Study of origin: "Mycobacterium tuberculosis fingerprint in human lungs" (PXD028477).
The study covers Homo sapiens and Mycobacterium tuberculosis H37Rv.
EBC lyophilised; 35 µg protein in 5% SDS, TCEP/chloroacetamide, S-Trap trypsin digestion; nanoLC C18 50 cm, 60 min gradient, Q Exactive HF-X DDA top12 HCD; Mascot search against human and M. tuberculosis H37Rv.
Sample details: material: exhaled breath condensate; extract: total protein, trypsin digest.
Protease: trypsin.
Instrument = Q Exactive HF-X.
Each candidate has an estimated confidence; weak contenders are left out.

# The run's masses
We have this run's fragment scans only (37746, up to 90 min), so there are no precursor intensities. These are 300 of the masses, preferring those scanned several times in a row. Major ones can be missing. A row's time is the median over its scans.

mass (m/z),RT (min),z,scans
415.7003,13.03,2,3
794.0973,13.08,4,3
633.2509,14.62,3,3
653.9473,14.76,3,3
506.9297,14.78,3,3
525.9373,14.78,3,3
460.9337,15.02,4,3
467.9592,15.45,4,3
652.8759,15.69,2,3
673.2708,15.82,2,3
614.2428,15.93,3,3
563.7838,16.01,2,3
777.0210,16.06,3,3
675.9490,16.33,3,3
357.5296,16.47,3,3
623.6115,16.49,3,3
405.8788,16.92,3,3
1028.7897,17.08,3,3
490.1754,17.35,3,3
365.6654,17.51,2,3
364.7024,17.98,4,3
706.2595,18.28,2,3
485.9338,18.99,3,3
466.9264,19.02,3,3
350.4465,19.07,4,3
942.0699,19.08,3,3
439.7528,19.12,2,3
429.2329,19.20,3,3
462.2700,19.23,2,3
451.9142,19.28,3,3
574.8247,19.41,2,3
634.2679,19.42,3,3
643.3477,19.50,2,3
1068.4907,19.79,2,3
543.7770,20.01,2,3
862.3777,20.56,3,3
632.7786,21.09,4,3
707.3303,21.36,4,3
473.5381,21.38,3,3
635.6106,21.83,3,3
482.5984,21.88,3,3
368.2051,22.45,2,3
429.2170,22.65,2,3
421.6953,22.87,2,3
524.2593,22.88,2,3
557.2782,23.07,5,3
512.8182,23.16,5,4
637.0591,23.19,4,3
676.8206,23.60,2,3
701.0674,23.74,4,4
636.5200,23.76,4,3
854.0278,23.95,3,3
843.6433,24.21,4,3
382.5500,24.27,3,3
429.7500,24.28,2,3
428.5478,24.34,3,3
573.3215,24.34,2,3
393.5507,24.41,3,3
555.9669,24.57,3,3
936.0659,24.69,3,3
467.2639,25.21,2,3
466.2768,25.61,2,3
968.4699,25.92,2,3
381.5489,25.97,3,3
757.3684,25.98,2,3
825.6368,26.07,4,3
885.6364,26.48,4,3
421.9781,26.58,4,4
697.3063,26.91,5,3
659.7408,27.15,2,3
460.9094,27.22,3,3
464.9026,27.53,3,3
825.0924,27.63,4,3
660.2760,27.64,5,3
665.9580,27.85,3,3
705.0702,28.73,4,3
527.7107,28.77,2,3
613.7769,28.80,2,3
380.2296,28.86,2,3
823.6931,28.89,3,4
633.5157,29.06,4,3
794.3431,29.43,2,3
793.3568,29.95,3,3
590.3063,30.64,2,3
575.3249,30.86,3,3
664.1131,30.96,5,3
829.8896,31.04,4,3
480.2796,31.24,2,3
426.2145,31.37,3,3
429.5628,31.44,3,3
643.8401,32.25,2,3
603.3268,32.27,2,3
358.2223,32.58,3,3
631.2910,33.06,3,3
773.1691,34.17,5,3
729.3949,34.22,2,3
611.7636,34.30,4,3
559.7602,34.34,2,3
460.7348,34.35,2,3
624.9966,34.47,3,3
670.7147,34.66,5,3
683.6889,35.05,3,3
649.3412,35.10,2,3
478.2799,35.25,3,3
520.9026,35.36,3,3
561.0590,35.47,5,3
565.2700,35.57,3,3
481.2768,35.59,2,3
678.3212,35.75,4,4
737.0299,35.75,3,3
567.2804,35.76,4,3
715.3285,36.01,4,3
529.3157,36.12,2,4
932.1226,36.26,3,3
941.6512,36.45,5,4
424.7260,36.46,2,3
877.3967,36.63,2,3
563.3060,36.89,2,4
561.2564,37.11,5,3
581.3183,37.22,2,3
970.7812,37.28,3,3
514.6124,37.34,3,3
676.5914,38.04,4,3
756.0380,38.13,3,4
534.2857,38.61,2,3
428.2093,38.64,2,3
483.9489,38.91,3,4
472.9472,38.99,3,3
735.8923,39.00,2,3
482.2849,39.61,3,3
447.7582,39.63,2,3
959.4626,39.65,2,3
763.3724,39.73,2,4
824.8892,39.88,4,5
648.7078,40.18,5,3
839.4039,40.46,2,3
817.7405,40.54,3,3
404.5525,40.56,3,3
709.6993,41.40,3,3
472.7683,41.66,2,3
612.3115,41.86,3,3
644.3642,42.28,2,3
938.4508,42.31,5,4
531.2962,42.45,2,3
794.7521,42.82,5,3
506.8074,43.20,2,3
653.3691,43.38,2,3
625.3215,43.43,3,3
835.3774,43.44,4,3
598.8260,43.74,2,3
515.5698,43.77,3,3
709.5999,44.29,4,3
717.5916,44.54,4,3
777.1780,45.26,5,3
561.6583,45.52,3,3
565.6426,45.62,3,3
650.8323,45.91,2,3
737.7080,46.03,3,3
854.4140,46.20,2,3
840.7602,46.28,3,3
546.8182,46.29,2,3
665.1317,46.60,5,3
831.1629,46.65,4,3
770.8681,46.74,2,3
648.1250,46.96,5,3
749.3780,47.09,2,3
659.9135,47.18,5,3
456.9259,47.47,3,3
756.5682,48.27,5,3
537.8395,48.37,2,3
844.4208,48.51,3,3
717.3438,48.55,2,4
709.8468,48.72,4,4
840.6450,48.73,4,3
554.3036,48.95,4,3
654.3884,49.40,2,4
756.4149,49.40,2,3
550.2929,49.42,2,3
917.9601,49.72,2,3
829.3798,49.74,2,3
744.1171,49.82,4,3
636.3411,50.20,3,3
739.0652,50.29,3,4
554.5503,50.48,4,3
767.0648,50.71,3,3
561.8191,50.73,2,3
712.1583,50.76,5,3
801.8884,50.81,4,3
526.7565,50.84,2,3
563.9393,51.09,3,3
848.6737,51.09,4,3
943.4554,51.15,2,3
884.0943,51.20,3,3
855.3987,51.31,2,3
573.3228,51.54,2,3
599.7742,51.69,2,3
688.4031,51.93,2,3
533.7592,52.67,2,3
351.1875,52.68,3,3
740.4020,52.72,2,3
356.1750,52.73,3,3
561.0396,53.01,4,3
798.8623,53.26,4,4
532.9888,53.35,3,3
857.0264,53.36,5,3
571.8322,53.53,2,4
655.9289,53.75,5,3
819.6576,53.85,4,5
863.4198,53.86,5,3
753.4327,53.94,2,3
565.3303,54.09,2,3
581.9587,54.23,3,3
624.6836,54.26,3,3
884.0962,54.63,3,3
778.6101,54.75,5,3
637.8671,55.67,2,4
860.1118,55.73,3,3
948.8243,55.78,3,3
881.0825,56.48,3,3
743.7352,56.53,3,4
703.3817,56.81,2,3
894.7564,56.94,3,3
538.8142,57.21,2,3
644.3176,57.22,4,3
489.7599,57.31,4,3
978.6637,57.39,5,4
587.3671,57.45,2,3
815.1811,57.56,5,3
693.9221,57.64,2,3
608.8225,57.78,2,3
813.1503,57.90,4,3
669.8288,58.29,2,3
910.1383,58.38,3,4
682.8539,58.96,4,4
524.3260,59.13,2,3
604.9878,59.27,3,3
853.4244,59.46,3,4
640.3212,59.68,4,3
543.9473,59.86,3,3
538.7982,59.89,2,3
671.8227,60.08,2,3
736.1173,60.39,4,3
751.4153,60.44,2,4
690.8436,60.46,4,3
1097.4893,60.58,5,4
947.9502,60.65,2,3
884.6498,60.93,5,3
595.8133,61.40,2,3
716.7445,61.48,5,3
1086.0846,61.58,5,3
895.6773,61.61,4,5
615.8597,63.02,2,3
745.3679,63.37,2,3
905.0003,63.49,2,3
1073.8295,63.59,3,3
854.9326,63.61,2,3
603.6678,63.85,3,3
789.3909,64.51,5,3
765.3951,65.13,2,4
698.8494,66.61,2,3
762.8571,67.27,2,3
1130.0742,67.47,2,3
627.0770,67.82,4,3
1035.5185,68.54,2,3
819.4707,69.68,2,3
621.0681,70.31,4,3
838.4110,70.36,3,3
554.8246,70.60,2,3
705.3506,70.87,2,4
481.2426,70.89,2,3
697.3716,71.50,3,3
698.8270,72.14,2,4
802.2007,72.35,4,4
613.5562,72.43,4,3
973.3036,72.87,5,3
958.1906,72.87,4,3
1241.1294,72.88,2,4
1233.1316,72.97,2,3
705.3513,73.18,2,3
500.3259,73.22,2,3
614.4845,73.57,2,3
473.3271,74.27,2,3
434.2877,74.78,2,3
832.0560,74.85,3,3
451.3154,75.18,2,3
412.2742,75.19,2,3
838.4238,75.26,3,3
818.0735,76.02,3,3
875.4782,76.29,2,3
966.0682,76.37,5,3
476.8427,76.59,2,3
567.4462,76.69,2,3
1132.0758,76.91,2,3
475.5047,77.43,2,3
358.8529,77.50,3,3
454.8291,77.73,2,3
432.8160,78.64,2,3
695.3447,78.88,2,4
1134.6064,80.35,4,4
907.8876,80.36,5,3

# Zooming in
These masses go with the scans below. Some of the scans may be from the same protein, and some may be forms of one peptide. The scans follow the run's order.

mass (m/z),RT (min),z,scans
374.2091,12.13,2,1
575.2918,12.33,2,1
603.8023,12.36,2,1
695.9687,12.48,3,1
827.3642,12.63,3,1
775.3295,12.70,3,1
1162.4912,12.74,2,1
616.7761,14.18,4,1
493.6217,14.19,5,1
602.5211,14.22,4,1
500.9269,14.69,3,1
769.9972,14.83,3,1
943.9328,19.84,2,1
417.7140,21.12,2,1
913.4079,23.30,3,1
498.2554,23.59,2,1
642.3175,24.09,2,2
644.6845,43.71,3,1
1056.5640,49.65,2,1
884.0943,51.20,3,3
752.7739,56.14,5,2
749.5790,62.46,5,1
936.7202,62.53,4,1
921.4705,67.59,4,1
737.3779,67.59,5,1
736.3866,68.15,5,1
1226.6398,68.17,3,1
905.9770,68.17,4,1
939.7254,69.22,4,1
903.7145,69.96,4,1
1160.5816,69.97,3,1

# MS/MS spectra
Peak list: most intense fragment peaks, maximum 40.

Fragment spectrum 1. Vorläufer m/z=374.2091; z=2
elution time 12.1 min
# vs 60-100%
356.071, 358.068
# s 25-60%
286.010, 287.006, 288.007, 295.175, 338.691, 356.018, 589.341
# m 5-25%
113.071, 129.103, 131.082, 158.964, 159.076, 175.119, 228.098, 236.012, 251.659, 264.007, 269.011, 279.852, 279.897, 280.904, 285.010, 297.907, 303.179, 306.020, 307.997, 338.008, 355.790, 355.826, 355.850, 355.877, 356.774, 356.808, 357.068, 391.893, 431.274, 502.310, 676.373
Rank 1: ASSAKQR - 0.99
From: Albumin (ALB, P02768)
Peak identities:
  131.08 a2
  159.08 b2
  175.12 y1
  228.10 b3-18
  251.66 y4^2
  295.18 y5^2
  303.18 y2
  338.69 y6^2
  431.27 y3
  502.31 y4
  589.34 y5
  676.37 y6

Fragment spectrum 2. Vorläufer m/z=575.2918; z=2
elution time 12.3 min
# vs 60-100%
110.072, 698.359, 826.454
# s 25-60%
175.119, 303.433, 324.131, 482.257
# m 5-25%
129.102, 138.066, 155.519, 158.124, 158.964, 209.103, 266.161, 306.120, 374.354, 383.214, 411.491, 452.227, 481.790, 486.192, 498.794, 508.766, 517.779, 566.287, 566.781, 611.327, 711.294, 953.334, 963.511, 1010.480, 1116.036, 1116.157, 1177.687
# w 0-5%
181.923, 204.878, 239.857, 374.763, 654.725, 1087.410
Rank 1: DAHKSEVAHR - 0.99
From: Albumin (ALB, P02768)
Peak identities:
  110.07 imm. H
  175.12 y1
  209.10 int(AH)
  266.16 int(HK)
  306.12 b3-18
  324.13 b3
  383.21 y3
  452.23 b4
  482.26 y8^2
  517.78 y9^2
  566.29 precursor-18^2
  566.78 precursor-17^2
  611.33 y5
  698.36 y6
  826.45 y7
  963.51 y8

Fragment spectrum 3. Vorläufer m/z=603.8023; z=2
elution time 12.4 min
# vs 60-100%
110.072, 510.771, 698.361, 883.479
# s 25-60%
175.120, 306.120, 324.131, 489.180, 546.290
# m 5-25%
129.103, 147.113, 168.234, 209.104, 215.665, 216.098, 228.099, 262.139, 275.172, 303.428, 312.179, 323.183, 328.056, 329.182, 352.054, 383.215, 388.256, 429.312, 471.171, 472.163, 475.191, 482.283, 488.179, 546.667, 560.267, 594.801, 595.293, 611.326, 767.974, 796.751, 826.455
Relative to scan 2, the neutral mass is about 57.02 Da heavier. The peaks in common include scan 2's b3, y1, y3, y5 and y6. Shifted by that mass, divided by the ion's charge: that scan's y7 to 883.48, y8^2 to 510.77, y9^2 to 546.29.
Rank 1: DAHK(+57.02)SEVAHR - 0.90
From: Albumin (ALB, P02768)
Peak identities:
  110.07 imm. H
  175.12 y1
  209.10 int(AH)
  306.12 b3-18
  312.18 y2
  323.18 int(HK(+57.02))
  324.13 b3
  383.22 y3
  482.28 y4
  510.77 y8^2
  546.29 y9^2
  594.80 precursor-18^2
  595.29 precursor-17^2
  611.33 y5
  698.36 y6
  883.48 y7

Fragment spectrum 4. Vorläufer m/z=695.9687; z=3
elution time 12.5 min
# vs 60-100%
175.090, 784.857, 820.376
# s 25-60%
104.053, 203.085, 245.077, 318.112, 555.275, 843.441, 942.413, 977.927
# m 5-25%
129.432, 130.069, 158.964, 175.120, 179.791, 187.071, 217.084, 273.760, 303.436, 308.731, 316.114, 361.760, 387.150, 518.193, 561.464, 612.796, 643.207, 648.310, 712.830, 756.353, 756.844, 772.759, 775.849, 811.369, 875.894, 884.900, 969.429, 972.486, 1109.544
Rank 1: MADEAGSEADHEGTHSTK(+57.02)R - 0.55 or MADEAGSEADHEGTH(+57.02)STKR - 0.15
The peaks do not settle the modification site.
From: Fibrinogen alpha chain (FGA, P02671), if the peptide is right
Peak identities under the best match:
  104.05 imm. M
  175.09 a2
  175.12 y1
  187.07 int(AD)
  203.09 b2
  217.08 int(SE)
  245.08 int(DE)
  316.11 int(ADE)
  318.11 b3
  387.15 int(ADEA)
  518.19 b5
  555.28 y9^2
  612.80 y10^2
  648.31 y11^2
  712.83 y12^2
  756.35 y13^2
  775.85 y14-18^2
  784.86 y14^2
  811.37 y15-18^2
  820.38 y15^2
  843.44 y7
  875.89 y16-18^2
  884.90 y16^2
  942.41 y17^2
  972.49 y8
  977.93 y18^2
  1109.54 y9

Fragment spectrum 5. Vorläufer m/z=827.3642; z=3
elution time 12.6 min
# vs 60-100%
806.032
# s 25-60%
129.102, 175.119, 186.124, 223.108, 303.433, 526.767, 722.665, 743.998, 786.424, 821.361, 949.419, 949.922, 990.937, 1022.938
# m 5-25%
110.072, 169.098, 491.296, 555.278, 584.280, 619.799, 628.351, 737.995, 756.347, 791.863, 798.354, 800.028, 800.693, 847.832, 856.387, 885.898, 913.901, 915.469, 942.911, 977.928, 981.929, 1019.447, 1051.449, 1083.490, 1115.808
Rank 1: SYK(+57.02)M(+15.99)ADEAGSEADHEGTHSTKR - 0.65 or (+57.02)-SYKM(+15.99)ADEAGSEADHEGTHSTKR - 0.05
The peaks do not settle the modification site.
From: Fibrinogen alpha chain (FGA, P02671), if the peptide is right
Peak identities under the best match:
  110.07 imm. H
  175.12 y1
  223.11 a2
  491.30 y4
  526.77 y9^2
  584.28 y10^2
  619.80 y11^2
  628.35 y5
  744.00 y20^3
  756.35 y14^2
  786.42 y7
  791.86 y15^2
  798.35 y21^3
  806.03 precursor-64^3
  821.36 precursor-18^3
  847.83 b15^2
  856.39 y16^2
  913.90 y17^2
  915.47 y8
  949.42 y18^2
  949.92 y18^2 iso1
  990.94 y19-64^2
  1022.94 y19^2

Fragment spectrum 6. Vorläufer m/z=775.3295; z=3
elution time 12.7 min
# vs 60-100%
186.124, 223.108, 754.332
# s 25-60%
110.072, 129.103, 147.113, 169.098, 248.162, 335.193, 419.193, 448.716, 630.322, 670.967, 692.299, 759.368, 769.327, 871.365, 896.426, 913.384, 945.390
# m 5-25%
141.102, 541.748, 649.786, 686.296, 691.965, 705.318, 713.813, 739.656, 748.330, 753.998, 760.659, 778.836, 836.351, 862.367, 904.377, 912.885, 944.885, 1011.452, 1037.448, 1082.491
Rank 1: SYK(+57.02)M(+15.99)ADEAGSEADHEGTHSTK - 0.80 or (+57.02)-SYKM(+15.99)ADEAGSEADHEGTHSTK - 0.05
The peaks do not settle the modification site.
From: Fibrinogen alpha chain (FGA, P02671)
Peak identities under the best match:
  110.07 imm. H
  129.10 y1-18
  147.11 y1
  223.11 a2
  248.16 y2
  335.19 y3
  419.19 b3-17
  448.72 y8^2
  541.75 y10^2
  630.32 y6
  649.79 y12^2
  691.97 y19^3
  705.32 b6-64
  713.81 y14^2
  754.00 precursor-64^3
  759.37 y7
  769.33 b6
  862.37 y17-18^2
  871.37 y17^2
  896.43 y8
  912.89 y18-64^2
  913.38 y18-64^2 iso1
  944.89 y18^2
  945.39 y18^2 iso1
  1011.45 y9
  1037.45 y19^2
  1082.49 y10

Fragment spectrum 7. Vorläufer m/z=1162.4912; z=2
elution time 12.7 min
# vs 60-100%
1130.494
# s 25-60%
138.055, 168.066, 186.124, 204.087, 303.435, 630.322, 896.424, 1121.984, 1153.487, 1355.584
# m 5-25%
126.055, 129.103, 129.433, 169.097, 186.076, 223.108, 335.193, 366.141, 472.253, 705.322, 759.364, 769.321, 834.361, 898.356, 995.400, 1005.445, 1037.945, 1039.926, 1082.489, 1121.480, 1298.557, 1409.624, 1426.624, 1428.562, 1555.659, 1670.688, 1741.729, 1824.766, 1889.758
Rank 1: SYK(+57.02)M(+15.99)ADEAGSEADHEGTHSTK - 0.60 or (+57.02)-SYKM(+15.99)ADEAGSEADHEGTHSTK - 0.10
The peaks do not settle the modification site.
From: Fibrinogen alpha chain (FGA, P02671), if the peptide is right
Peak identities under the best match:
  129.10 y1-18
  223.11 a2
  335.19 y3
  472.25 y4
  630.32 y6
  705.32 b6-64
  759.36 y7
  769.32 b6
  834.36 b7-64
  896.42 y8
  898.36 b7
  995.40 b18^2
  1082.49 y10
  1130.49 precursor-64^2
  1153.49 precursor-18^2
  1298.56 y12
  1355.58 y13
  1426.62 y14
  1428.56 b13
  1555.66 y15
  1670.69 y16
  1741.73 y17
  1824.77 y18-64

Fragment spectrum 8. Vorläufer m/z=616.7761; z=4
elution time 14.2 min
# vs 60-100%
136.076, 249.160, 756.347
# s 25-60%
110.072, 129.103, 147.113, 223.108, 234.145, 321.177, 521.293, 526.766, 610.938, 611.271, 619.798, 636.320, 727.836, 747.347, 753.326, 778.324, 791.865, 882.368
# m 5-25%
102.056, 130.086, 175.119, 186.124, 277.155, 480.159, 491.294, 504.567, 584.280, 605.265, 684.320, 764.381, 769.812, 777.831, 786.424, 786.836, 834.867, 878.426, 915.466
Rank 1: SYK(+57.02)MADEAGSEADHEGTHSTKR - 0.60 or (+57.02)-SYKMADEAGSEADHEGTHSTKR - 0.10
The peaks do not settle the modification site.
From: Fibrinogen alpha chain (FGA, P02671), if the peptide is right
Peak identities under the best match:
  102.06 imm. E
  110.07 imm. H
  136.08 imm. Y
  175.12 y1
  223.11 a2
  491.29 y4
  504.57 y14^3
  526.77 y9^2
  584.28 y10^2
  619.80 y11^2
  684.32 y12^2
  727.84 y13^2
  747.35 y14-18^2
  753.33 b6
  756.35 y14^2
  786.42 y7
  791.87 y15^2
  882.37 b7
  915.47 y8

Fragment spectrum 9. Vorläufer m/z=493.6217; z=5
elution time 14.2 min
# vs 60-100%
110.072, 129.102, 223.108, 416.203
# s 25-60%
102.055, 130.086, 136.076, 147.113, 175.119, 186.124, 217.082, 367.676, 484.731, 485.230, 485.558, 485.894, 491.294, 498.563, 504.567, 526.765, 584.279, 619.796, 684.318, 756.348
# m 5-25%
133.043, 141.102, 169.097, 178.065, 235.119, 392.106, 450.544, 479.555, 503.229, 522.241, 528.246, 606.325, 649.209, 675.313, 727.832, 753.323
Rank 1: SYK(+57.02)MADEAGSEADHEGTHSTKR - 0.25 or (+57.02)-SYKMADEAGSEADHEGTHSTKR - 0.10
The peaks do not settle the modification site.
From: Fibrinogen alpha chain (FGA, P02671), if the peptide is right
Peak identities under the best match:
  102.06 imm. E
  110.07 imm. H
  136.08 imm. Y
  175.12 y1
  217.08 int(SE)
  223.11 a2
  485.56 y13^3
  485.89 y13^3 iso1
  491.29 y4
  503.23 int(K(+57.02)MAD)
  504.57 y14^3
  526.77 y9^2
  528.25 y15^3
  584.28 y10^2
  619.80 y11^2
  675.31 y12-18^2
  684.32 y12^2
  727.83 y13^2
  753.32 b6
  756.35 y14^2

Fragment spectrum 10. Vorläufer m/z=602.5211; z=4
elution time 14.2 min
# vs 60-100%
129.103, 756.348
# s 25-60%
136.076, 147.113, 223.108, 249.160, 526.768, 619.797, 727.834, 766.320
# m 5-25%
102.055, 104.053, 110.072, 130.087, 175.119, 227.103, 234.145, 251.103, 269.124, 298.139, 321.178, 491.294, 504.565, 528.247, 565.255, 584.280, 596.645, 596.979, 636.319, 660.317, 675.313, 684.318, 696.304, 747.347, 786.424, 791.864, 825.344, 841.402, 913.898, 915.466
Rank 1: SYKMADEAGSEADHEGTHSTKR - 0.99
From: Fibrinogen alpha chain (FGA, P02671)
Peak identities:
  102.06 imm. E
  104.05 imm. M
  110.07 imm. H
  136.08 imm. Y
  175.12 y1
  223.11 a2
  251.10 b2
  491.29 y4
  504.57 y14^3
  526.77 y9^2
  528.25 y15^3
  584.28 y10^2
  619.80 y11^2
  675.31 y12-18^2
  684.32 y12^2
  696.30 b6
  727.83 y13^2
  747.35 y14-18^2
  756.35 y14^2
  786.42 y7
  791.86 y15^2
  825.34 b7
  913.90 y17^2
  915.47 y8

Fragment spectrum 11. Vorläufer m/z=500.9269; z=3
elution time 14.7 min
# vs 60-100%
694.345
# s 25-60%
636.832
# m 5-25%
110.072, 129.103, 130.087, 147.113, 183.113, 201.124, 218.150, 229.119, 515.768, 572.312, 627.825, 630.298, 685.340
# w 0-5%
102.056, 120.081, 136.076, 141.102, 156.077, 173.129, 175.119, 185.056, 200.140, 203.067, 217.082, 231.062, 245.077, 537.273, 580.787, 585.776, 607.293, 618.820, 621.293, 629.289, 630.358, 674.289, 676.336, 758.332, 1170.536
Rank 1: LDELRDEGKASS(-18.01)AK - 0.35 or LDELRDEGKAS(-18.01)SAK - 0.35 or LDELRD(-18.01)EGKASSAK - 0.10
The peaks do not settle the modification site.
From: Albumin (ALB, P02768)
Peak identities under the best match:
  102.06 imm. E
  129.10 y1-18
  130.09 y1-17
  147.11 y1
  200.14 y2-18
  201.12 a2
  217.08 int(DE-28)
  218.15 y2
  229.12 b2
  245.08 int(DE)
  515.77 y10^2
  572.31 y11^2
  627.83 y12-18^2
  630.36 y7
  636.83 y12^2
  685.34 y13-18^2
  694.35 y13^2

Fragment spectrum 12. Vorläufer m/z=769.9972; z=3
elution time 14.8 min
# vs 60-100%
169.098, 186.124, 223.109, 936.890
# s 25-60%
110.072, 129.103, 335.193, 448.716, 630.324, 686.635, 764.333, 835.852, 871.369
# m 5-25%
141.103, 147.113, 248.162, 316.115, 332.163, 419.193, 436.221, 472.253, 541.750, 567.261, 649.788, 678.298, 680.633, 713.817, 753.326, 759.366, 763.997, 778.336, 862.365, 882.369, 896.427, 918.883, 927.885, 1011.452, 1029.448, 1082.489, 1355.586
Rank 1: SYK(+57.02)MADEAGSEADHEGTHSTK - 0.80 or (+57.02)-SYKMADEAGSEADHEGTHSTK - 0.10
The peaks do not settle the modification site.
From: Fibrinogen alpha chain (FGA, P02671)
Peak identities under the best match:
  110.07 imm. H
  129.10 y1-18
  147.11 y1
  223.11 a2
  248.16 y2
  316.12 int(ADE)
  335.19 y3
  419.19 b3-17
  436.22 b3
  448.72 y8^2
  472.25 y4
  541.75 y10^2
  567.26 b4
  630.32 y6
  649.79 y12^2
  678.30 y13^2
  686.64 y19^3
  713.82 y14^2
  753.33 b6
  759.37 y7
  764.00 precursor-18^3
  764.33 precursor-18^3 iso1
  778.34 y15^2
  835.85 y16^2
  862.37 y17-18^2
  871.37 y17^2
  882.37 b7
  896.43 y8
  927.89 y18-18^2
  936.89 y18^2
  1011.45 y9
  1029.45 y19^2
  1082.49 y10
  1355.59 y13

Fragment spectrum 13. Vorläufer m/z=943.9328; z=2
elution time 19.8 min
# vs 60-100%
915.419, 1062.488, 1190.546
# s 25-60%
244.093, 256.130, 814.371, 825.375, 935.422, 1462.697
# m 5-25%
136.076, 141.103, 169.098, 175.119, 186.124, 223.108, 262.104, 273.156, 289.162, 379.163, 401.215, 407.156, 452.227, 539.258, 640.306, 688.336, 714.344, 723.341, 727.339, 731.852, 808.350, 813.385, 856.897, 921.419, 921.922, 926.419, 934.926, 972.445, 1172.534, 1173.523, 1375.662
Rank 1: SSSYSK(+57.02)QFTSSTSYNR - 0.90
From: Fibrinogen alpha chain (FGA, P02671)
Peak identities:
  136.08 imm. Y
  175.12 y1
  244.09 b3-18
  262.10 b3
  273.16 int(SK(+57.02))
  289.16 y2
  401.22 int(SK(+57.02)Q)
  407.16 b4-18
  452.23 y3
  539.26 y4
  640.31 y5
  688.34 y11^2
  723.34 y12-17^2
  727.34 y6
  731.85 y12^2
  808.35 b7-17
  813.39 y13^2
  814.37 y7
  825.38 b7
  856.90 y14^2
  915.42 y8
  934.93 precursor-18^2
  935.42 precursor-17^2
  972.45 b8
  1062.49 y9
  1172.53 y10-18
  1173.52 y10-17
  1190.55 y10
  1375.66 y11
  1462.70 y12

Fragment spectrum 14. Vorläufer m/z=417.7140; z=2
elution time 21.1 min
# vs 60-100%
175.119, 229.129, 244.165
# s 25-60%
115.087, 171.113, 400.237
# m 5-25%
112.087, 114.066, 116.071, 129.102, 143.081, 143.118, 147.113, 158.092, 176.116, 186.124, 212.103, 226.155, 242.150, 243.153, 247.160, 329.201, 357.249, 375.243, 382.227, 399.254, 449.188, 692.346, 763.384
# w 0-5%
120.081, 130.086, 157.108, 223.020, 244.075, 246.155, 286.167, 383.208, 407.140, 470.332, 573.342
Rank 1: AAC(+119.00)LLPK - 0.90
From: Albumin (ALB, P02768)
Peak identities:
  115.09 a2
  129.10 y1-18
  130.09 y1-17
  143.08 b2
  147.11 y1
  226.16 y2-18
  244.17 y2
  357.25 y3
  407.14 int(AC(+119.00)L)
  449.19 int(C(+119.00)LL)
  470.33 y4
  692.35 y5
  763.38 y6

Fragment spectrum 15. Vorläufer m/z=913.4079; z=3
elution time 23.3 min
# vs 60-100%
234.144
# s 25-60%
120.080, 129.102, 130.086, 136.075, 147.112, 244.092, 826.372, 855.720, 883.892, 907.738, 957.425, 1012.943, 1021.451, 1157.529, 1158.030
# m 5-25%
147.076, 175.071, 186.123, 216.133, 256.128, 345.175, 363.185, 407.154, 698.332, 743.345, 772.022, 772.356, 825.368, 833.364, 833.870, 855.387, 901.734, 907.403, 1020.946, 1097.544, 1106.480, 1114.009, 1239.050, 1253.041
Against scan 13, this peptide measures about 851.35 Da heavier. The peaks in common include that scan's b7. Shifted by that mass, divided by the ion's charge: scan 13's y11^2 to 1114.01 (y19^2 here), y12^2 to 1157.53 (y20^2 here), y13^2 to 1239.05 (y21^2 here).
Rank 1: SSSYSK(+57.02)QFTSSTSYNRGDSTFESK - 0.90
From: Fibrinogen alpha chain (FGA, P02671)
Peak identities:
  120.08 imm. F
  129.10 y1-18
  130.09 y1-17
  136.08 imm. Y
  147.08 a2
  147.11 y1
  175.07 b2
  216.13 y2-18
  234.14 y2
  244.09 b3-18
  345.18 y3-18
  363.19 y3
  407.15 b4-18
  698.33 y6
  825.37 b7
  826.37 y21^3
  833.36 y15^2
  833.87 y15^2 iso1
  855.39 y22^3
  855.72 y22^3 iso1
  883.89 y16^2
  907.40 precursor-18^3
  907.74 precursor-17^3
  957.43 y17^2
  1012.94 y18-17^2
  1020.95 b18^2
  1021.45 y18^2
  1106.48 b20-17^2
  1114.01 y19^2
  1157.53 y20^2
  1158.03 y20^2 iso1
  1239.05 y21^2
  1253.04 b22^2

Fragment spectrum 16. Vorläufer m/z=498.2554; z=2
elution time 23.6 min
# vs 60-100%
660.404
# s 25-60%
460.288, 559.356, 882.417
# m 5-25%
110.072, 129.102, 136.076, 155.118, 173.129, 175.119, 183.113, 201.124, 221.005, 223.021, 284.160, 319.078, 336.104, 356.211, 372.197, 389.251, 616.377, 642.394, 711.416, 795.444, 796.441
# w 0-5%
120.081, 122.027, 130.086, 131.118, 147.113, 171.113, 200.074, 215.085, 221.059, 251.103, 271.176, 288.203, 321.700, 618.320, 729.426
Rank 1: LC(+119.00)TVATLR - 0.90
From: Albumin (ALB, P02768)
Peak identities:
  171.11 int(VA)
  173.13 int(TV-28)
  175.12 y1
  183.11 int(TV-18)
  201.12 int(TV)
  271.18 y2-17
  288.20 y2
  321.70 y6-18^2
  336.10 b2
  389.25 y3
  460.29 y4
  559.36 y5
  642.39 y6-18
  660.40 y6
  882.42 y7

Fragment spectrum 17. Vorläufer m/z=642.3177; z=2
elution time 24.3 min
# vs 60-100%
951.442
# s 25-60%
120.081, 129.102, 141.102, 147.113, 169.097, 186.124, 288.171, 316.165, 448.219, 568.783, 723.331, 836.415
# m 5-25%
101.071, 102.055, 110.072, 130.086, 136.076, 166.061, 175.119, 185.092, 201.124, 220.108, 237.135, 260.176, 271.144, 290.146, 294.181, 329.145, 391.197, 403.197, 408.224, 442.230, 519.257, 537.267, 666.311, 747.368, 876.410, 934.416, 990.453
Rank 1: FK(+57.02)DLGEENFK - 0.85
From: Albumin (ALB, P02768)
Peak identities:
  102.06 imm. E
  120.08 imm. F
  129.10 y1-18
  130.09 y1-17
  147.11 y1
  294.18 y2
  316.17 b2-17
  391.20 y3-17
  408.22 y3
  448.22 b3
  519.26 y4-18
  537.27 y4
  568.78 y9^2
  666.31 y5
  723.33 y6
  747.37 b6
  836.42 y7
  876.41 b7
  934.42 y8-17
  951.44 y8
  990.45 b8

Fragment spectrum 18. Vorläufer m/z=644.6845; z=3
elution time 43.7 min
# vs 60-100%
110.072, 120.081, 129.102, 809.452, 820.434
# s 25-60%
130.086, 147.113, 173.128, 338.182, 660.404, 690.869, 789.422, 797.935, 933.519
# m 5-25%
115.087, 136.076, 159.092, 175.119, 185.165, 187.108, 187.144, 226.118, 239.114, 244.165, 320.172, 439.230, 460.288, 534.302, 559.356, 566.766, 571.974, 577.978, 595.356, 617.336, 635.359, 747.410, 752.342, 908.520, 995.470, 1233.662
Against scan 16, the neutral mass is about 936.54 Da heavier. Recurring here: that scan's y1, y4, y5 and y6.
Rank 1: SLHTLFGDKLC(+57.02)TVATLR - 0.99
From: Albumin (ALB, P02768)
Peak identities:
  110.07 imm. H
  120.08 imm. F
  173.13 a2
  175.12 y1
  239.11 int(HT)
  320.17 b3-18
  338.18 b3
  439.23 b4
  460.29 y4
  534.30 b5-18
  559.36 y5
  577.98 y15^3
  617.34 y11^2
  660.40 y6
  690.87 y12^2
  747.41 y13^2
  789.42 y14-17^2
  797.94 y14^2
  820.43 y7
  933.52 y8
  1233.66 y11

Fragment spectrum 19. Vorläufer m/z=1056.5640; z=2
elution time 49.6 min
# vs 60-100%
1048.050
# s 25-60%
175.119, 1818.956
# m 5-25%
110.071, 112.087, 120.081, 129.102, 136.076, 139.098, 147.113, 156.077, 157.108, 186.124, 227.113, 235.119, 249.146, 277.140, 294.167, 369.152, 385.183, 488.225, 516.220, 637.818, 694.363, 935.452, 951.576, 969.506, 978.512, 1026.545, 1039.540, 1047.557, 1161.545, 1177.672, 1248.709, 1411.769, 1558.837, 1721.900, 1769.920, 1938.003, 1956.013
Rank 1: RHPYFYAPELLFFAK(+57.02)R - 0.70
From: Albumin (ALB, P02768), if the peptide is right
Peak identities:
  110.07 imm. H
  112.09 imm. R-17
  120.08 imm. F
  136.08 imm. Y
  157.11 y1-18
  175.12 y1
  235.12 int(HP)
  277.14 b2-17
  294.17 b2
  637.82 b10^2
  694.36 b11^2
  935.45 b7
  951.58 y7
  969.51 b15^2
  978.51 y15^2
  1047.56 precursor-18^2
  1048.05 precursor-17^2
  1161.55 b9
  1177.67 y9
  1248.71 y10
  1411.77 y11
  1558.84 y12
  1721.90 y13
  1818.96 y14
  1938.00 b15
  1956.01 y15

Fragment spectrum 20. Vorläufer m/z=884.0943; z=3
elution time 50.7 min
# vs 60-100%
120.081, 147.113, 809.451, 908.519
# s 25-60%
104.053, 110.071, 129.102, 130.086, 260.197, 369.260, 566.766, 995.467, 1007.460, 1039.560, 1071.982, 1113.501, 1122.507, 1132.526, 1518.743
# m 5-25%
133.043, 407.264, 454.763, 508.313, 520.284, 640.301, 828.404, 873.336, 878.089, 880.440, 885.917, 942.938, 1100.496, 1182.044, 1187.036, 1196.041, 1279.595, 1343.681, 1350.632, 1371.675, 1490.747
Rank 1: LVRPEVDVMC(+57.02)TAFHDNEETFLK - 0.99
From: Albumin (ALB, P02768)
Peak identities:
  104.05 imm. M
  110.07 imm. H
  120.08 imm. F
  129.10 y1-18
  130.09 y1-17
  133.04 imm. C(cam)
  147.11 y1
  260.20 y2
  369.26 b3
  407.26 y3
  454.76 b8^2
  508.31 y4
  520.28 b9^2
  566.77 y9^2
  640.30 y10^2
  809.45 b7
  828.40 b14^2
  878.09 precursor-18^3
  880.44 y7
  885.92 b15^2
  908.52 b8
  942.94 b16^2
  995.47 y8
  1007.46 b17^2
  1039.56 b9
  1071.98 b18^2
  1113.50 b19-18^2
  1122.51 b19^2
  1132.53 y9
  1187.04 b20-18^2
  1196.04 b20^2
  1279.60 y10
  1343.68 a12
  1350.63 y11
  1371.68 b12
  1490.75 a13
  1518.74 b13

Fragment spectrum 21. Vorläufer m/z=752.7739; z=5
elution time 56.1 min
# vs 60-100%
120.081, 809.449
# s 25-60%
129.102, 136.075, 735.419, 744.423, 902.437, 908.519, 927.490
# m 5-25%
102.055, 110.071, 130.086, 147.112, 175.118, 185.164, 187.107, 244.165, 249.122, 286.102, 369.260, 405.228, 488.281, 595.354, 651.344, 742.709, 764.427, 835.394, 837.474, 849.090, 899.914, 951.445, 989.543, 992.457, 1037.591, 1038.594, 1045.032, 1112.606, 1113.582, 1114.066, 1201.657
Rank 1: LVRPEVDVM(+15.99)C(+57.02)TAFHDNEETFLKK(+57.02)YLYEIAR - 0.30
From: Albumin (ALB, P02768), if the peptide is right
Peak identities:
  102.06 imm. E
  110.07 imm. H
  120.08 imm. F
  136.08 imm. Y
  175.12 y1
  185.16 a2
  249.12 int(TF)
  369.26 b3
  405.23 b7^2
  488.28 y4
  595.35 b5
  651.34 y5
  742.71 y17^3
  764.43 y6
  809.45 b7
  849.09 y20^3
  902.44 y21^3
  908.52 b8
  927.49 y7
  951.45 y22^3
  1045.03 y16^2
  1112.61 y8

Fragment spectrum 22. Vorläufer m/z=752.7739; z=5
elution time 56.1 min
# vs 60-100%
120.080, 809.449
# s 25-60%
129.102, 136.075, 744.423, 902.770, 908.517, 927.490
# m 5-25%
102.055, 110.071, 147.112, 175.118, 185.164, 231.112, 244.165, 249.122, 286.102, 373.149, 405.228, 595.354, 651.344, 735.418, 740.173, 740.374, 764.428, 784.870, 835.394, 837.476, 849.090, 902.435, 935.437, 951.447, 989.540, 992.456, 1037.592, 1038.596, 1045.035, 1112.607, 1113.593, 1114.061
Rank 1: LVRPEVDVM(+15.99)C(+57.02)TAFHDNEETFLKK(+57.02)YLYEIAR - 0.30
From: Albumin (ALB, P02768), if the peptide is right
Peak identities:
  102.06 imm. E
  110.07 imm. H
  120.08 imm. F
  136.08 imm. Y
  175.12 y1
  185.16 a2
  231.11 int(TF-18)
  249.12 int(TF)
  405.23 b7^2
  595.35 b5
  651.34 y5
  764.43 y6
  809.45 b7
  849.09 y20^3
  902.44 y21^3
  902.77 y21^3 iso1
  908.52 b8
  927.49 y7
  951.45 y22^3
  1045.04 y16^2
  1112.61 y8

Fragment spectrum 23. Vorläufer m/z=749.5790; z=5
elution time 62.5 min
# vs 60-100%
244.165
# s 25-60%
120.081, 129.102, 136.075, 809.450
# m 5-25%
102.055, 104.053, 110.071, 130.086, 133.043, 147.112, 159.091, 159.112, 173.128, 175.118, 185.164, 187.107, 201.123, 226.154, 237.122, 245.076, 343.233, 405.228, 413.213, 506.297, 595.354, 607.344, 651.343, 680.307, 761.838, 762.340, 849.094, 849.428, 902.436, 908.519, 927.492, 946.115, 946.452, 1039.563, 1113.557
Rank 1: LVRPEVDVMC(+57.02)TAFHDNEETFLKK(+57.02)YLYEIAR - 0.15 or LVRPEVDVMC(+57.02)TAFHDNEETFLK(+57.02)KYLYEIAR - 0.15
The peaks do not settle the modification site.
From: Albumin (ALB, P02768), if the peptide is right
Peak identities under the best match:
  102.06 imm. E
  104.05 imm. M
  110.07 imm. H
  120.08 imm. F
  133.04 imm. C(cam)
  136.08 imm. Y
  175.12 y1
  185.16 a2
  405.23 b7^2
  595.35 b5
  651.34 y5
  809.45 b7
  849.09 y20^3
  849.43 y20^3 iso1
  902.44 y21^3
  908.52 b8
  927.49 y7
  946.12 y22^3
  946.45 y22^3 iso1
  1039.56 b9
  1113.56 y17^2

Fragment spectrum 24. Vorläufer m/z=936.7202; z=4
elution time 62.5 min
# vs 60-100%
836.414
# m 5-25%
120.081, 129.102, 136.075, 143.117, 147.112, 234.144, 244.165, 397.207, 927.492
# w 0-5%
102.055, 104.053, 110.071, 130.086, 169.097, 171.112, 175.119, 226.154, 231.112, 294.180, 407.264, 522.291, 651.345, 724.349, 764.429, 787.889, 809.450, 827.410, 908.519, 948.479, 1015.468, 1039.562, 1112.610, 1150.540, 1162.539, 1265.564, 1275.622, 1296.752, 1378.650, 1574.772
Rank 1: LVRPEVDVMC(+57.02)TAFHDNEETFLKK(+57.02)YLYEIAR - 0.35
From: Albumin (ALB, P02768), if the peptide is right
Peak identities:
  102.06 imm. E
  104.05 imm. M
  110.07 imm. H
  120.08 imm. F
  136.08 imm. Y
  175.12 y1
  651.35 y5
  764.43 y6
  809.45 b7
  908.52 b8
  927.49 y7
  1039.56 b9
  1112.61 y8

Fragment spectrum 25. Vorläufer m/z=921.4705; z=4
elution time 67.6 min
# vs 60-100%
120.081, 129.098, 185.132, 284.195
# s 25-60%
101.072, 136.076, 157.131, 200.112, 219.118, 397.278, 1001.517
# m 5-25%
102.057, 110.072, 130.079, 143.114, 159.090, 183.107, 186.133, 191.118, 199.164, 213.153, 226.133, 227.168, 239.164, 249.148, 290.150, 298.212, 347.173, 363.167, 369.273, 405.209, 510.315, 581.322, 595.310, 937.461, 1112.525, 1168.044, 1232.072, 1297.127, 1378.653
Rank 1: ALVLIAFAQYLQQC(+119.00)PFEDHVKLVNEVTEFAK - 0.40
From: Albumin (ALB, P02768), if the peptide is right
Peak identities:
  101.07 imm. Q
  110.07 imm. H
  120.08 imm. F
  136.08 imm. Y
  157.13 a2
  284.20 b3
  290.15 int(AFA)
  298.21 int(LIA)
  347.17 int(FAQ)
  363.17 int(AQY)
  397.28 b4
  595.31 y5
  937.46 y8
  1001.52 y17^2
  1112.53 y18^2
  1168.04 y19-17^2
  1232.07 y20-17^2
  1297.13 y21^2
  1378.65 y22^2

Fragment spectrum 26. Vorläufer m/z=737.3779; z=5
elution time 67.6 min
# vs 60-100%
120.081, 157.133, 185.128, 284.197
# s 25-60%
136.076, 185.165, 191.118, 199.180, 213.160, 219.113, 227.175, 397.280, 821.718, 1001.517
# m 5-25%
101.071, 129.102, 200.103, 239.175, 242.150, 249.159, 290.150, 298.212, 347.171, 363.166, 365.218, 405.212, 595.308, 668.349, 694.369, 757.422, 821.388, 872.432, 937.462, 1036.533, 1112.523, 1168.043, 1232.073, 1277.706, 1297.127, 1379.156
Rank 1: ALVLIAFAQYLQQC(+119.00)PFEDHVKLVNEVTEFAK - 0.40
From: Albumin (ALB, P02768), if the peptide is right
Peak identities:
  101.07 imm. Q
  120.08 imm. F
  129.10 y1-18
  136.08 imm. Y
  157.13 a2
  185.13 b2
  185.17 int(LV-28)
  191.12 int(AF-28)
  199.18 int(LI-28)
  200.10 int(AQ)
  213.16 int(LV)
  219.11 int(AF)
  227.18 int(LI)
  242.15 int(LQ)
  284.20 b3
  290.15 int(AFA)
  298.21 int(LIA)
  347.17 int(FAQ)
  363.17 int(AQY)
  365.22 y3
  397.28 b4
  405.21 int(QYL)
  595.31 y5
  757.42 y13^2
  937.46 y8
  1001.52 y17^2
  1036.53 y9
  1112.52 y18^2
  1168.04 y19-17^2
  1232.07 y20-17^2
  1277.71 y11
  1297.13 y21^2

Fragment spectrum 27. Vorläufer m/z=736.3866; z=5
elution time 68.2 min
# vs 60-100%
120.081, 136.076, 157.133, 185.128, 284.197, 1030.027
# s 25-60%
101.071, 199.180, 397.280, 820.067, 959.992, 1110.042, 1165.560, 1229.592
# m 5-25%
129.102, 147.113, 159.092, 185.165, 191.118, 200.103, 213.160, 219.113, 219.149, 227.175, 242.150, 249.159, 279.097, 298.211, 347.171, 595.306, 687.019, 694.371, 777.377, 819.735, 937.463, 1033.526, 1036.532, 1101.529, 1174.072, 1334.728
Rank 1: ALVLIAFAQYLQQC(+57.02)PFEDHVK(+57.02)LVNEVTEFAK - 0.35
From: Albumin (ALB, P02768), if the peptide is right
Peak identities:
  101.07 imm. Q
  120.08 imm. F
  129.10 y1-18
  136.08 imm. Y
  147.11 y1
  157.13 a2
  185.13 b2
  185.17 int(LV-28)
  191.12 int(AF-28)
  199.18 int(LI-28)
  200.10 int(AQ)
  213.16 int(LV)
  219.11 int(AF)
  227.18 int(LI)
  242.15 int(LQ)
  284.20 b3
  298.21 int(LIA)
  347.17 int(FAQ)
  397.28 b4
  595.31 y5
  687.02 y17^3
  694.37 y6
  937.46 y8
  1030.03 y17^2
  1036.53 y9
  1101.53 y18-17^2
  1110.04 y18^2
  1165.56 y19-17^2
  1174.07 y19^2
  1229.59 y20-17^2
  1334.73 y11

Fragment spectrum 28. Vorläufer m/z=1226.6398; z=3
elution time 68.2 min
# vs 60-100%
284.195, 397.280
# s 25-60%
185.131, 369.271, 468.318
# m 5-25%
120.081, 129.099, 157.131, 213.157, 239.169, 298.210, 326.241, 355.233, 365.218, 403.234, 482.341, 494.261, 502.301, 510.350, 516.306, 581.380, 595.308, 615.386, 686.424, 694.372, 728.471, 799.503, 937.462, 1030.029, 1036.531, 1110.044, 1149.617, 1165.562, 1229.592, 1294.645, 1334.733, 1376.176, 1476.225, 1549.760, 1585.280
Rank 1: ALVLIAFAQYLQQC(+57.02)PFEDHVK(+57.02)LVNEVTEFAK - 0.85
From: Albumin (ALB, P02768)
Peak identities:
  120.08 imm. F
  157.13 a2
  185.13 b2
  284.20 b3
  298.21 int(LIA)
  326.24 int(LVL)
  365.22 y3
  397.28 b4
  403.23 int(IAFA)
  494.26 y4
  595.31 y5
  694.37 y6
  728.47 b7
  799.50 b8
  937.46 y8
  1030.03 y17^2
  1036.53 y9
  1110.04 y18^2
  1149.62 y10
  1165.56 y19-17^2
  1229.59 y20-17^2
  1294.65 y21^2
  1334.73 y11
  1376.18 y22^2

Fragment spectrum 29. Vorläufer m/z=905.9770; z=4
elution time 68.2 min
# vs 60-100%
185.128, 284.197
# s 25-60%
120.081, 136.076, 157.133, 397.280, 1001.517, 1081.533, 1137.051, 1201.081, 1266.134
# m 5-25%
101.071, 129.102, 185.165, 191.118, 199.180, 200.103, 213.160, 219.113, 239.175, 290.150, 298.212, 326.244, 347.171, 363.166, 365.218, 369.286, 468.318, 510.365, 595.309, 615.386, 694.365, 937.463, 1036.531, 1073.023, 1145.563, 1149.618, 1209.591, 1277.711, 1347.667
Compared with scan 28, this peptide measures about 57.02 Da lighter. Recurring here: that scan's b2, b3, b4, y3, y5, y8, y9 and y10. Shifted by that mass, divided by the ion's charge: scan 28's y11 to 1277.71, y17^2 to 1001.52, y18^2 to 1081.53, y21^2 to 1266.13, y22^2 to 1347.67.
Rank 1: ALVLIAFAQYLQQC(+57.02)PFEDHVKLVNEVTEFAK - 0.99
From: Albumin (ALB, P02768)
Peak identities:
  101.07 imm. Q
  120.08 imm. F
  129.10 y1-18
  136.08 imm. Y
  157.13 a2
  185.13 b2
  185.17 int(LV-28)
  191.12 int(AF-28)
  200.10 int(AQ)
  213.16 int(LV)
  219.11 int(AF)
  284.20 b3
  290.15 int(AFA)
  298.21 int(LIA)
  326.24 int(LVL)
  347.17 int(FAQ)
  363.17 int(AQY)
  365.22 y3
  369.29 a4
  397.28 b4
  510.37 b5
  595.31 y5
  937.46 y8
  1001.52 y17^2
  1036.53 y9
  1073.02 y18-17^2
  1081.53 y18^2
  1137.05 y19-17^2
  1145.56 y19^2
  1149.62 y10
  1201.08 y20-17^2
  1209.59 y20^2
  1266.13 y21^2
  1277.71 y11
  1347.67 y22^2

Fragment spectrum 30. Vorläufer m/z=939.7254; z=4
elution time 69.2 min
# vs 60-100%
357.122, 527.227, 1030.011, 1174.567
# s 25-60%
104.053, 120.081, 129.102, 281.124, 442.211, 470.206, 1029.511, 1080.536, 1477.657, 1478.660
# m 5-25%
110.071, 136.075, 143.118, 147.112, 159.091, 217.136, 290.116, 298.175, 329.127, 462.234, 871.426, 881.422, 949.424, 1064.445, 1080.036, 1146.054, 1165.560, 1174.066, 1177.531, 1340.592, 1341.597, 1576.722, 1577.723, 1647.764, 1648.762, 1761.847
Rank 1: no reliable match

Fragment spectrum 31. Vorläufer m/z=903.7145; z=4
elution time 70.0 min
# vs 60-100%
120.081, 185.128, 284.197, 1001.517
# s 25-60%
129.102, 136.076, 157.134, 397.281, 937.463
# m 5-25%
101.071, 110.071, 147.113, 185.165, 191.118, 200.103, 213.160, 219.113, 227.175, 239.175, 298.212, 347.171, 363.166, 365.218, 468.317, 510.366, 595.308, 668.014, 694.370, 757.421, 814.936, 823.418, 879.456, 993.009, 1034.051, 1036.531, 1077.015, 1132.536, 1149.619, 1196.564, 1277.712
Compared with scan 29, this peptide measures about 9.05 Da lighter. Shared peaks include that scan's b5, y3, y5, y8, y9, y10, y11 and y17^2. Shifted by that mass, divided by the ion's charge: that scan's y18^2 to 1077.02.
Rank 1: ALVLIAFAQYLQQC(+47.98)PFEDHVKLVNEVTEFAK - 0.90
From: Albumin (ALB, P02768)
Peak identities:
  101.07 imm. Q
  110.07 imm. H
  120.08 imm. F
  129.10 y1-18
  136.08 imm. Y
  147.11 y1
  157.13 a2
  185.13 b2
  185.17 int(LV-28)
  191.12 int(AF-28)
  200.10 int(AQ)
  213.16 int(LV)
  219.11 int(AF)
  227.18 int(LI)
  284.20 b3
  298.21 int(LIA)
  347.17 int(FAQ)
  363.17 int(AQY)
  365.22 y3
  397.28 b4
  510.37 b5
  595.31 y5
  668.01 y17^3
  757.42 y13^2
  814.94 y14^2
  823.42 y7
  879.46 y15^2
  937.46 y8
  993.01 y17-17^2
  1001.52 y17^2
  1036.53 y9
  1077.02 y18^2
  1132.54 y19-17^2
  1149.62 y10
  1196.56 y20-17^2
  1277.71 y11

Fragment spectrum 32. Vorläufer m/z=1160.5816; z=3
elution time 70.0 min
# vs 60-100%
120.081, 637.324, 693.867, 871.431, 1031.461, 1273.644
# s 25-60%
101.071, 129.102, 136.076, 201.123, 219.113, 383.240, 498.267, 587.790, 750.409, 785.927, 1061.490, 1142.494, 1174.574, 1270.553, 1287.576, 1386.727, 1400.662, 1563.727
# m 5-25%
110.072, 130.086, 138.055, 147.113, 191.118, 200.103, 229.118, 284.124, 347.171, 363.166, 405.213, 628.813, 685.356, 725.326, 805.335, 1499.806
Rank 1: DLGEENFK(+57.02)ALVLIAFAQYLQQC(+57.02)PFEDHVK - 0.70
From: Albumin (ALB, P02768), if the peptide is right
Peak identities:
  101.07 imm. Q
  110.07 imm. H
  120.08 imm. F
  129.10 y1-18
  130.09 y1-17
  136.08 imm. Y
  147.11 y1
  191.12 int(AF-28)
  200.10 int(AQ)
  201.12 a2
  219.11 int(AF)
  229.12 b2
  347.17 int(FAQ)
  363.17 int(AQY)
  383.24 y3
  405.21 int(QYL)
  498.27 y4
  587.79 b10^2
  628.81 b11-17^2
  637.32 b11^2
  685.36 b12-17^2
  693.87 b12^2
  725.33 int(PFEDHV)
  750.41 b13^2
  785.93 b14^2
  805.34 b7
  871.43 y7
  1031.46 y8
  1061.49 b9
  1142.49 y9-17
  1174.57 b10
  1270.55 y10-17
  1273.64 b11
  1287.58 y10
  1386.73 b12
  1400.66 y11
  1499.81 b13
  1563.73 y12

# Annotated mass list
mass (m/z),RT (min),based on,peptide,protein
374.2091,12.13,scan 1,ASSAKQR,ALB
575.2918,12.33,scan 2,DAHKSEVAHR,ALB
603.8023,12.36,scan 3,DAHK(+57.02)SEVAHR,ALB
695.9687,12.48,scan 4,MADEAGSEADHEGTHSTK(+57.02)R (uncertain),"FGA, if the peptide is right"
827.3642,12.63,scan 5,SYK(+57.02)M(+15.99)ADEAGSEADHEGTHSTKR (uncertain),"FGA, if the peptide is right"
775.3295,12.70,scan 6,SYK(+57.02)M(+15.99)ADEAGSEADHEGTHSTK (site uncertain),FGA
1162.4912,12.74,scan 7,SYK(+57.02)M(+15.99)ADEAGSEADHEGTHSTK (uncertain),"FGA, if the peptide is right"
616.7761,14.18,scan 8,SYK(+57.02)MADEAGSEADHEGTHSTKR (uncertain),"FGA, if the peptide is right"
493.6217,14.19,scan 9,SYK(+57.02)MADEAGSEADHEGTHSTKR (only a guess),"FGA, if the peptide is right"
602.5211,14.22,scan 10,SYKMADEAGSEADHEGTHSTKR,FGA
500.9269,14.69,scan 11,LDELRDEGKASS(-18.01)AK (site uncertain),ALB
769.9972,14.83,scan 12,SYK(+57.02)MADEAGSEADHEGTHSTK (site uncertain),FGA
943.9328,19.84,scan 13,SSSYSK(+57.02)QFTSSTSYNR,FGA
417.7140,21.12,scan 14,AAC(+119.00)LLPK,ALB
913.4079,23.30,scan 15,SSSYSK(+57.02)QFTSSTSYNRGDSTFESK,FGA
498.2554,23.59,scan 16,LC(+119.00)TVATLR,ALB
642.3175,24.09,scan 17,FK(+57.02)DLGEENFK,ALB
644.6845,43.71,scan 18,SLHTLFGDKLC(+57.02)TVATLR,ALB
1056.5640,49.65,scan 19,RHPYFYAPELLFFAK(+57.02)R (uncertain),"ALB, if the peptide is right"
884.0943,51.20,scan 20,LVRPEVDVMC(+57.02)TAFHDNEETFLK,ALB
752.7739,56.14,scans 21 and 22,LVRPEVDVM(+15.99)C(+57.02)TAFHDNEETFLKK(+57.02)YLYEIAR (only a guess),"ALB, if the peptide is right"
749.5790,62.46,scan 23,LVRPEVDVMC(+57.02)TAFHDNEETFLKK(+57.02)YLYEIAR (only a guess),"ALB, if the peptide is right"
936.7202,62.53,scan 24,LVRPEVDVMC(+57.02)TAFHDNEETFLKK(+57.02)YLYEIAR (only a guess),"ALB, if the peptide is right"
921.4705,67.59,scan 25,ALVLIAFAQYLQQC(+119.00)PFEDHVKLVNEVTEFAK (only a guess),"ALB, if the peptide is right"
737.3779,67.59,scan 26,ALVLIAFAQYLQQC(+119.00)PFEDHVKLVNEVTEFAK (only a guess),"ALB, if the peptide is right"
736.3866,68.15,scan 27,ALVLIAFAQYLQQC(+57.02)PFEDHVK(+57.02)LVNEVTEFAK (only a guess),"ALB, if the peptide is right"
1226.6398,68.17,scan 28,ALVLIAFAQYLQQC(+57.02)PFEDHVK(+57.02)LVNEVTEFAK,ALB
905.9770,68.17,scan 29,ALVLIAFAQYLQQC(+57.02)PFEDHVKLVNEVTEFAK,ALB
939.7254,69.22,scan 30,unknown,-
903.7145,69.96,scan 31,ALVLIAFAQYLQQC(+47.98)PFEDHVKLVNEVTEFAK,ALB
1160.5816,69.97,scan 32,DLGEENFK(+57.02)ALVLIAFAQYLQQC(+57.02)PFEDHVK (uncertain),"ALB, if the peptide is right"

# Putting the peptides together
- Scans 1, 2, 3, 11, 14, 16, 17, 18, 20, 28, 29 and 31: 9 peptides of Albumin (ALB, P02768). These scans cover residues 25-75, 89-105, 139-160 and 199-221 of its 609 residues. Scans 19, 21, 22, 23, 24, 25, 26, 27 and 32 may belong here too.
- Scans 6, 10, 12, 13 and 15: 4 peptides of Fibrinogen alpha chain (FGA, P02671). These scans cover residues 576-621 of its 866 residues. Scans 4, 5, 7, 8 and 9 may belong here too.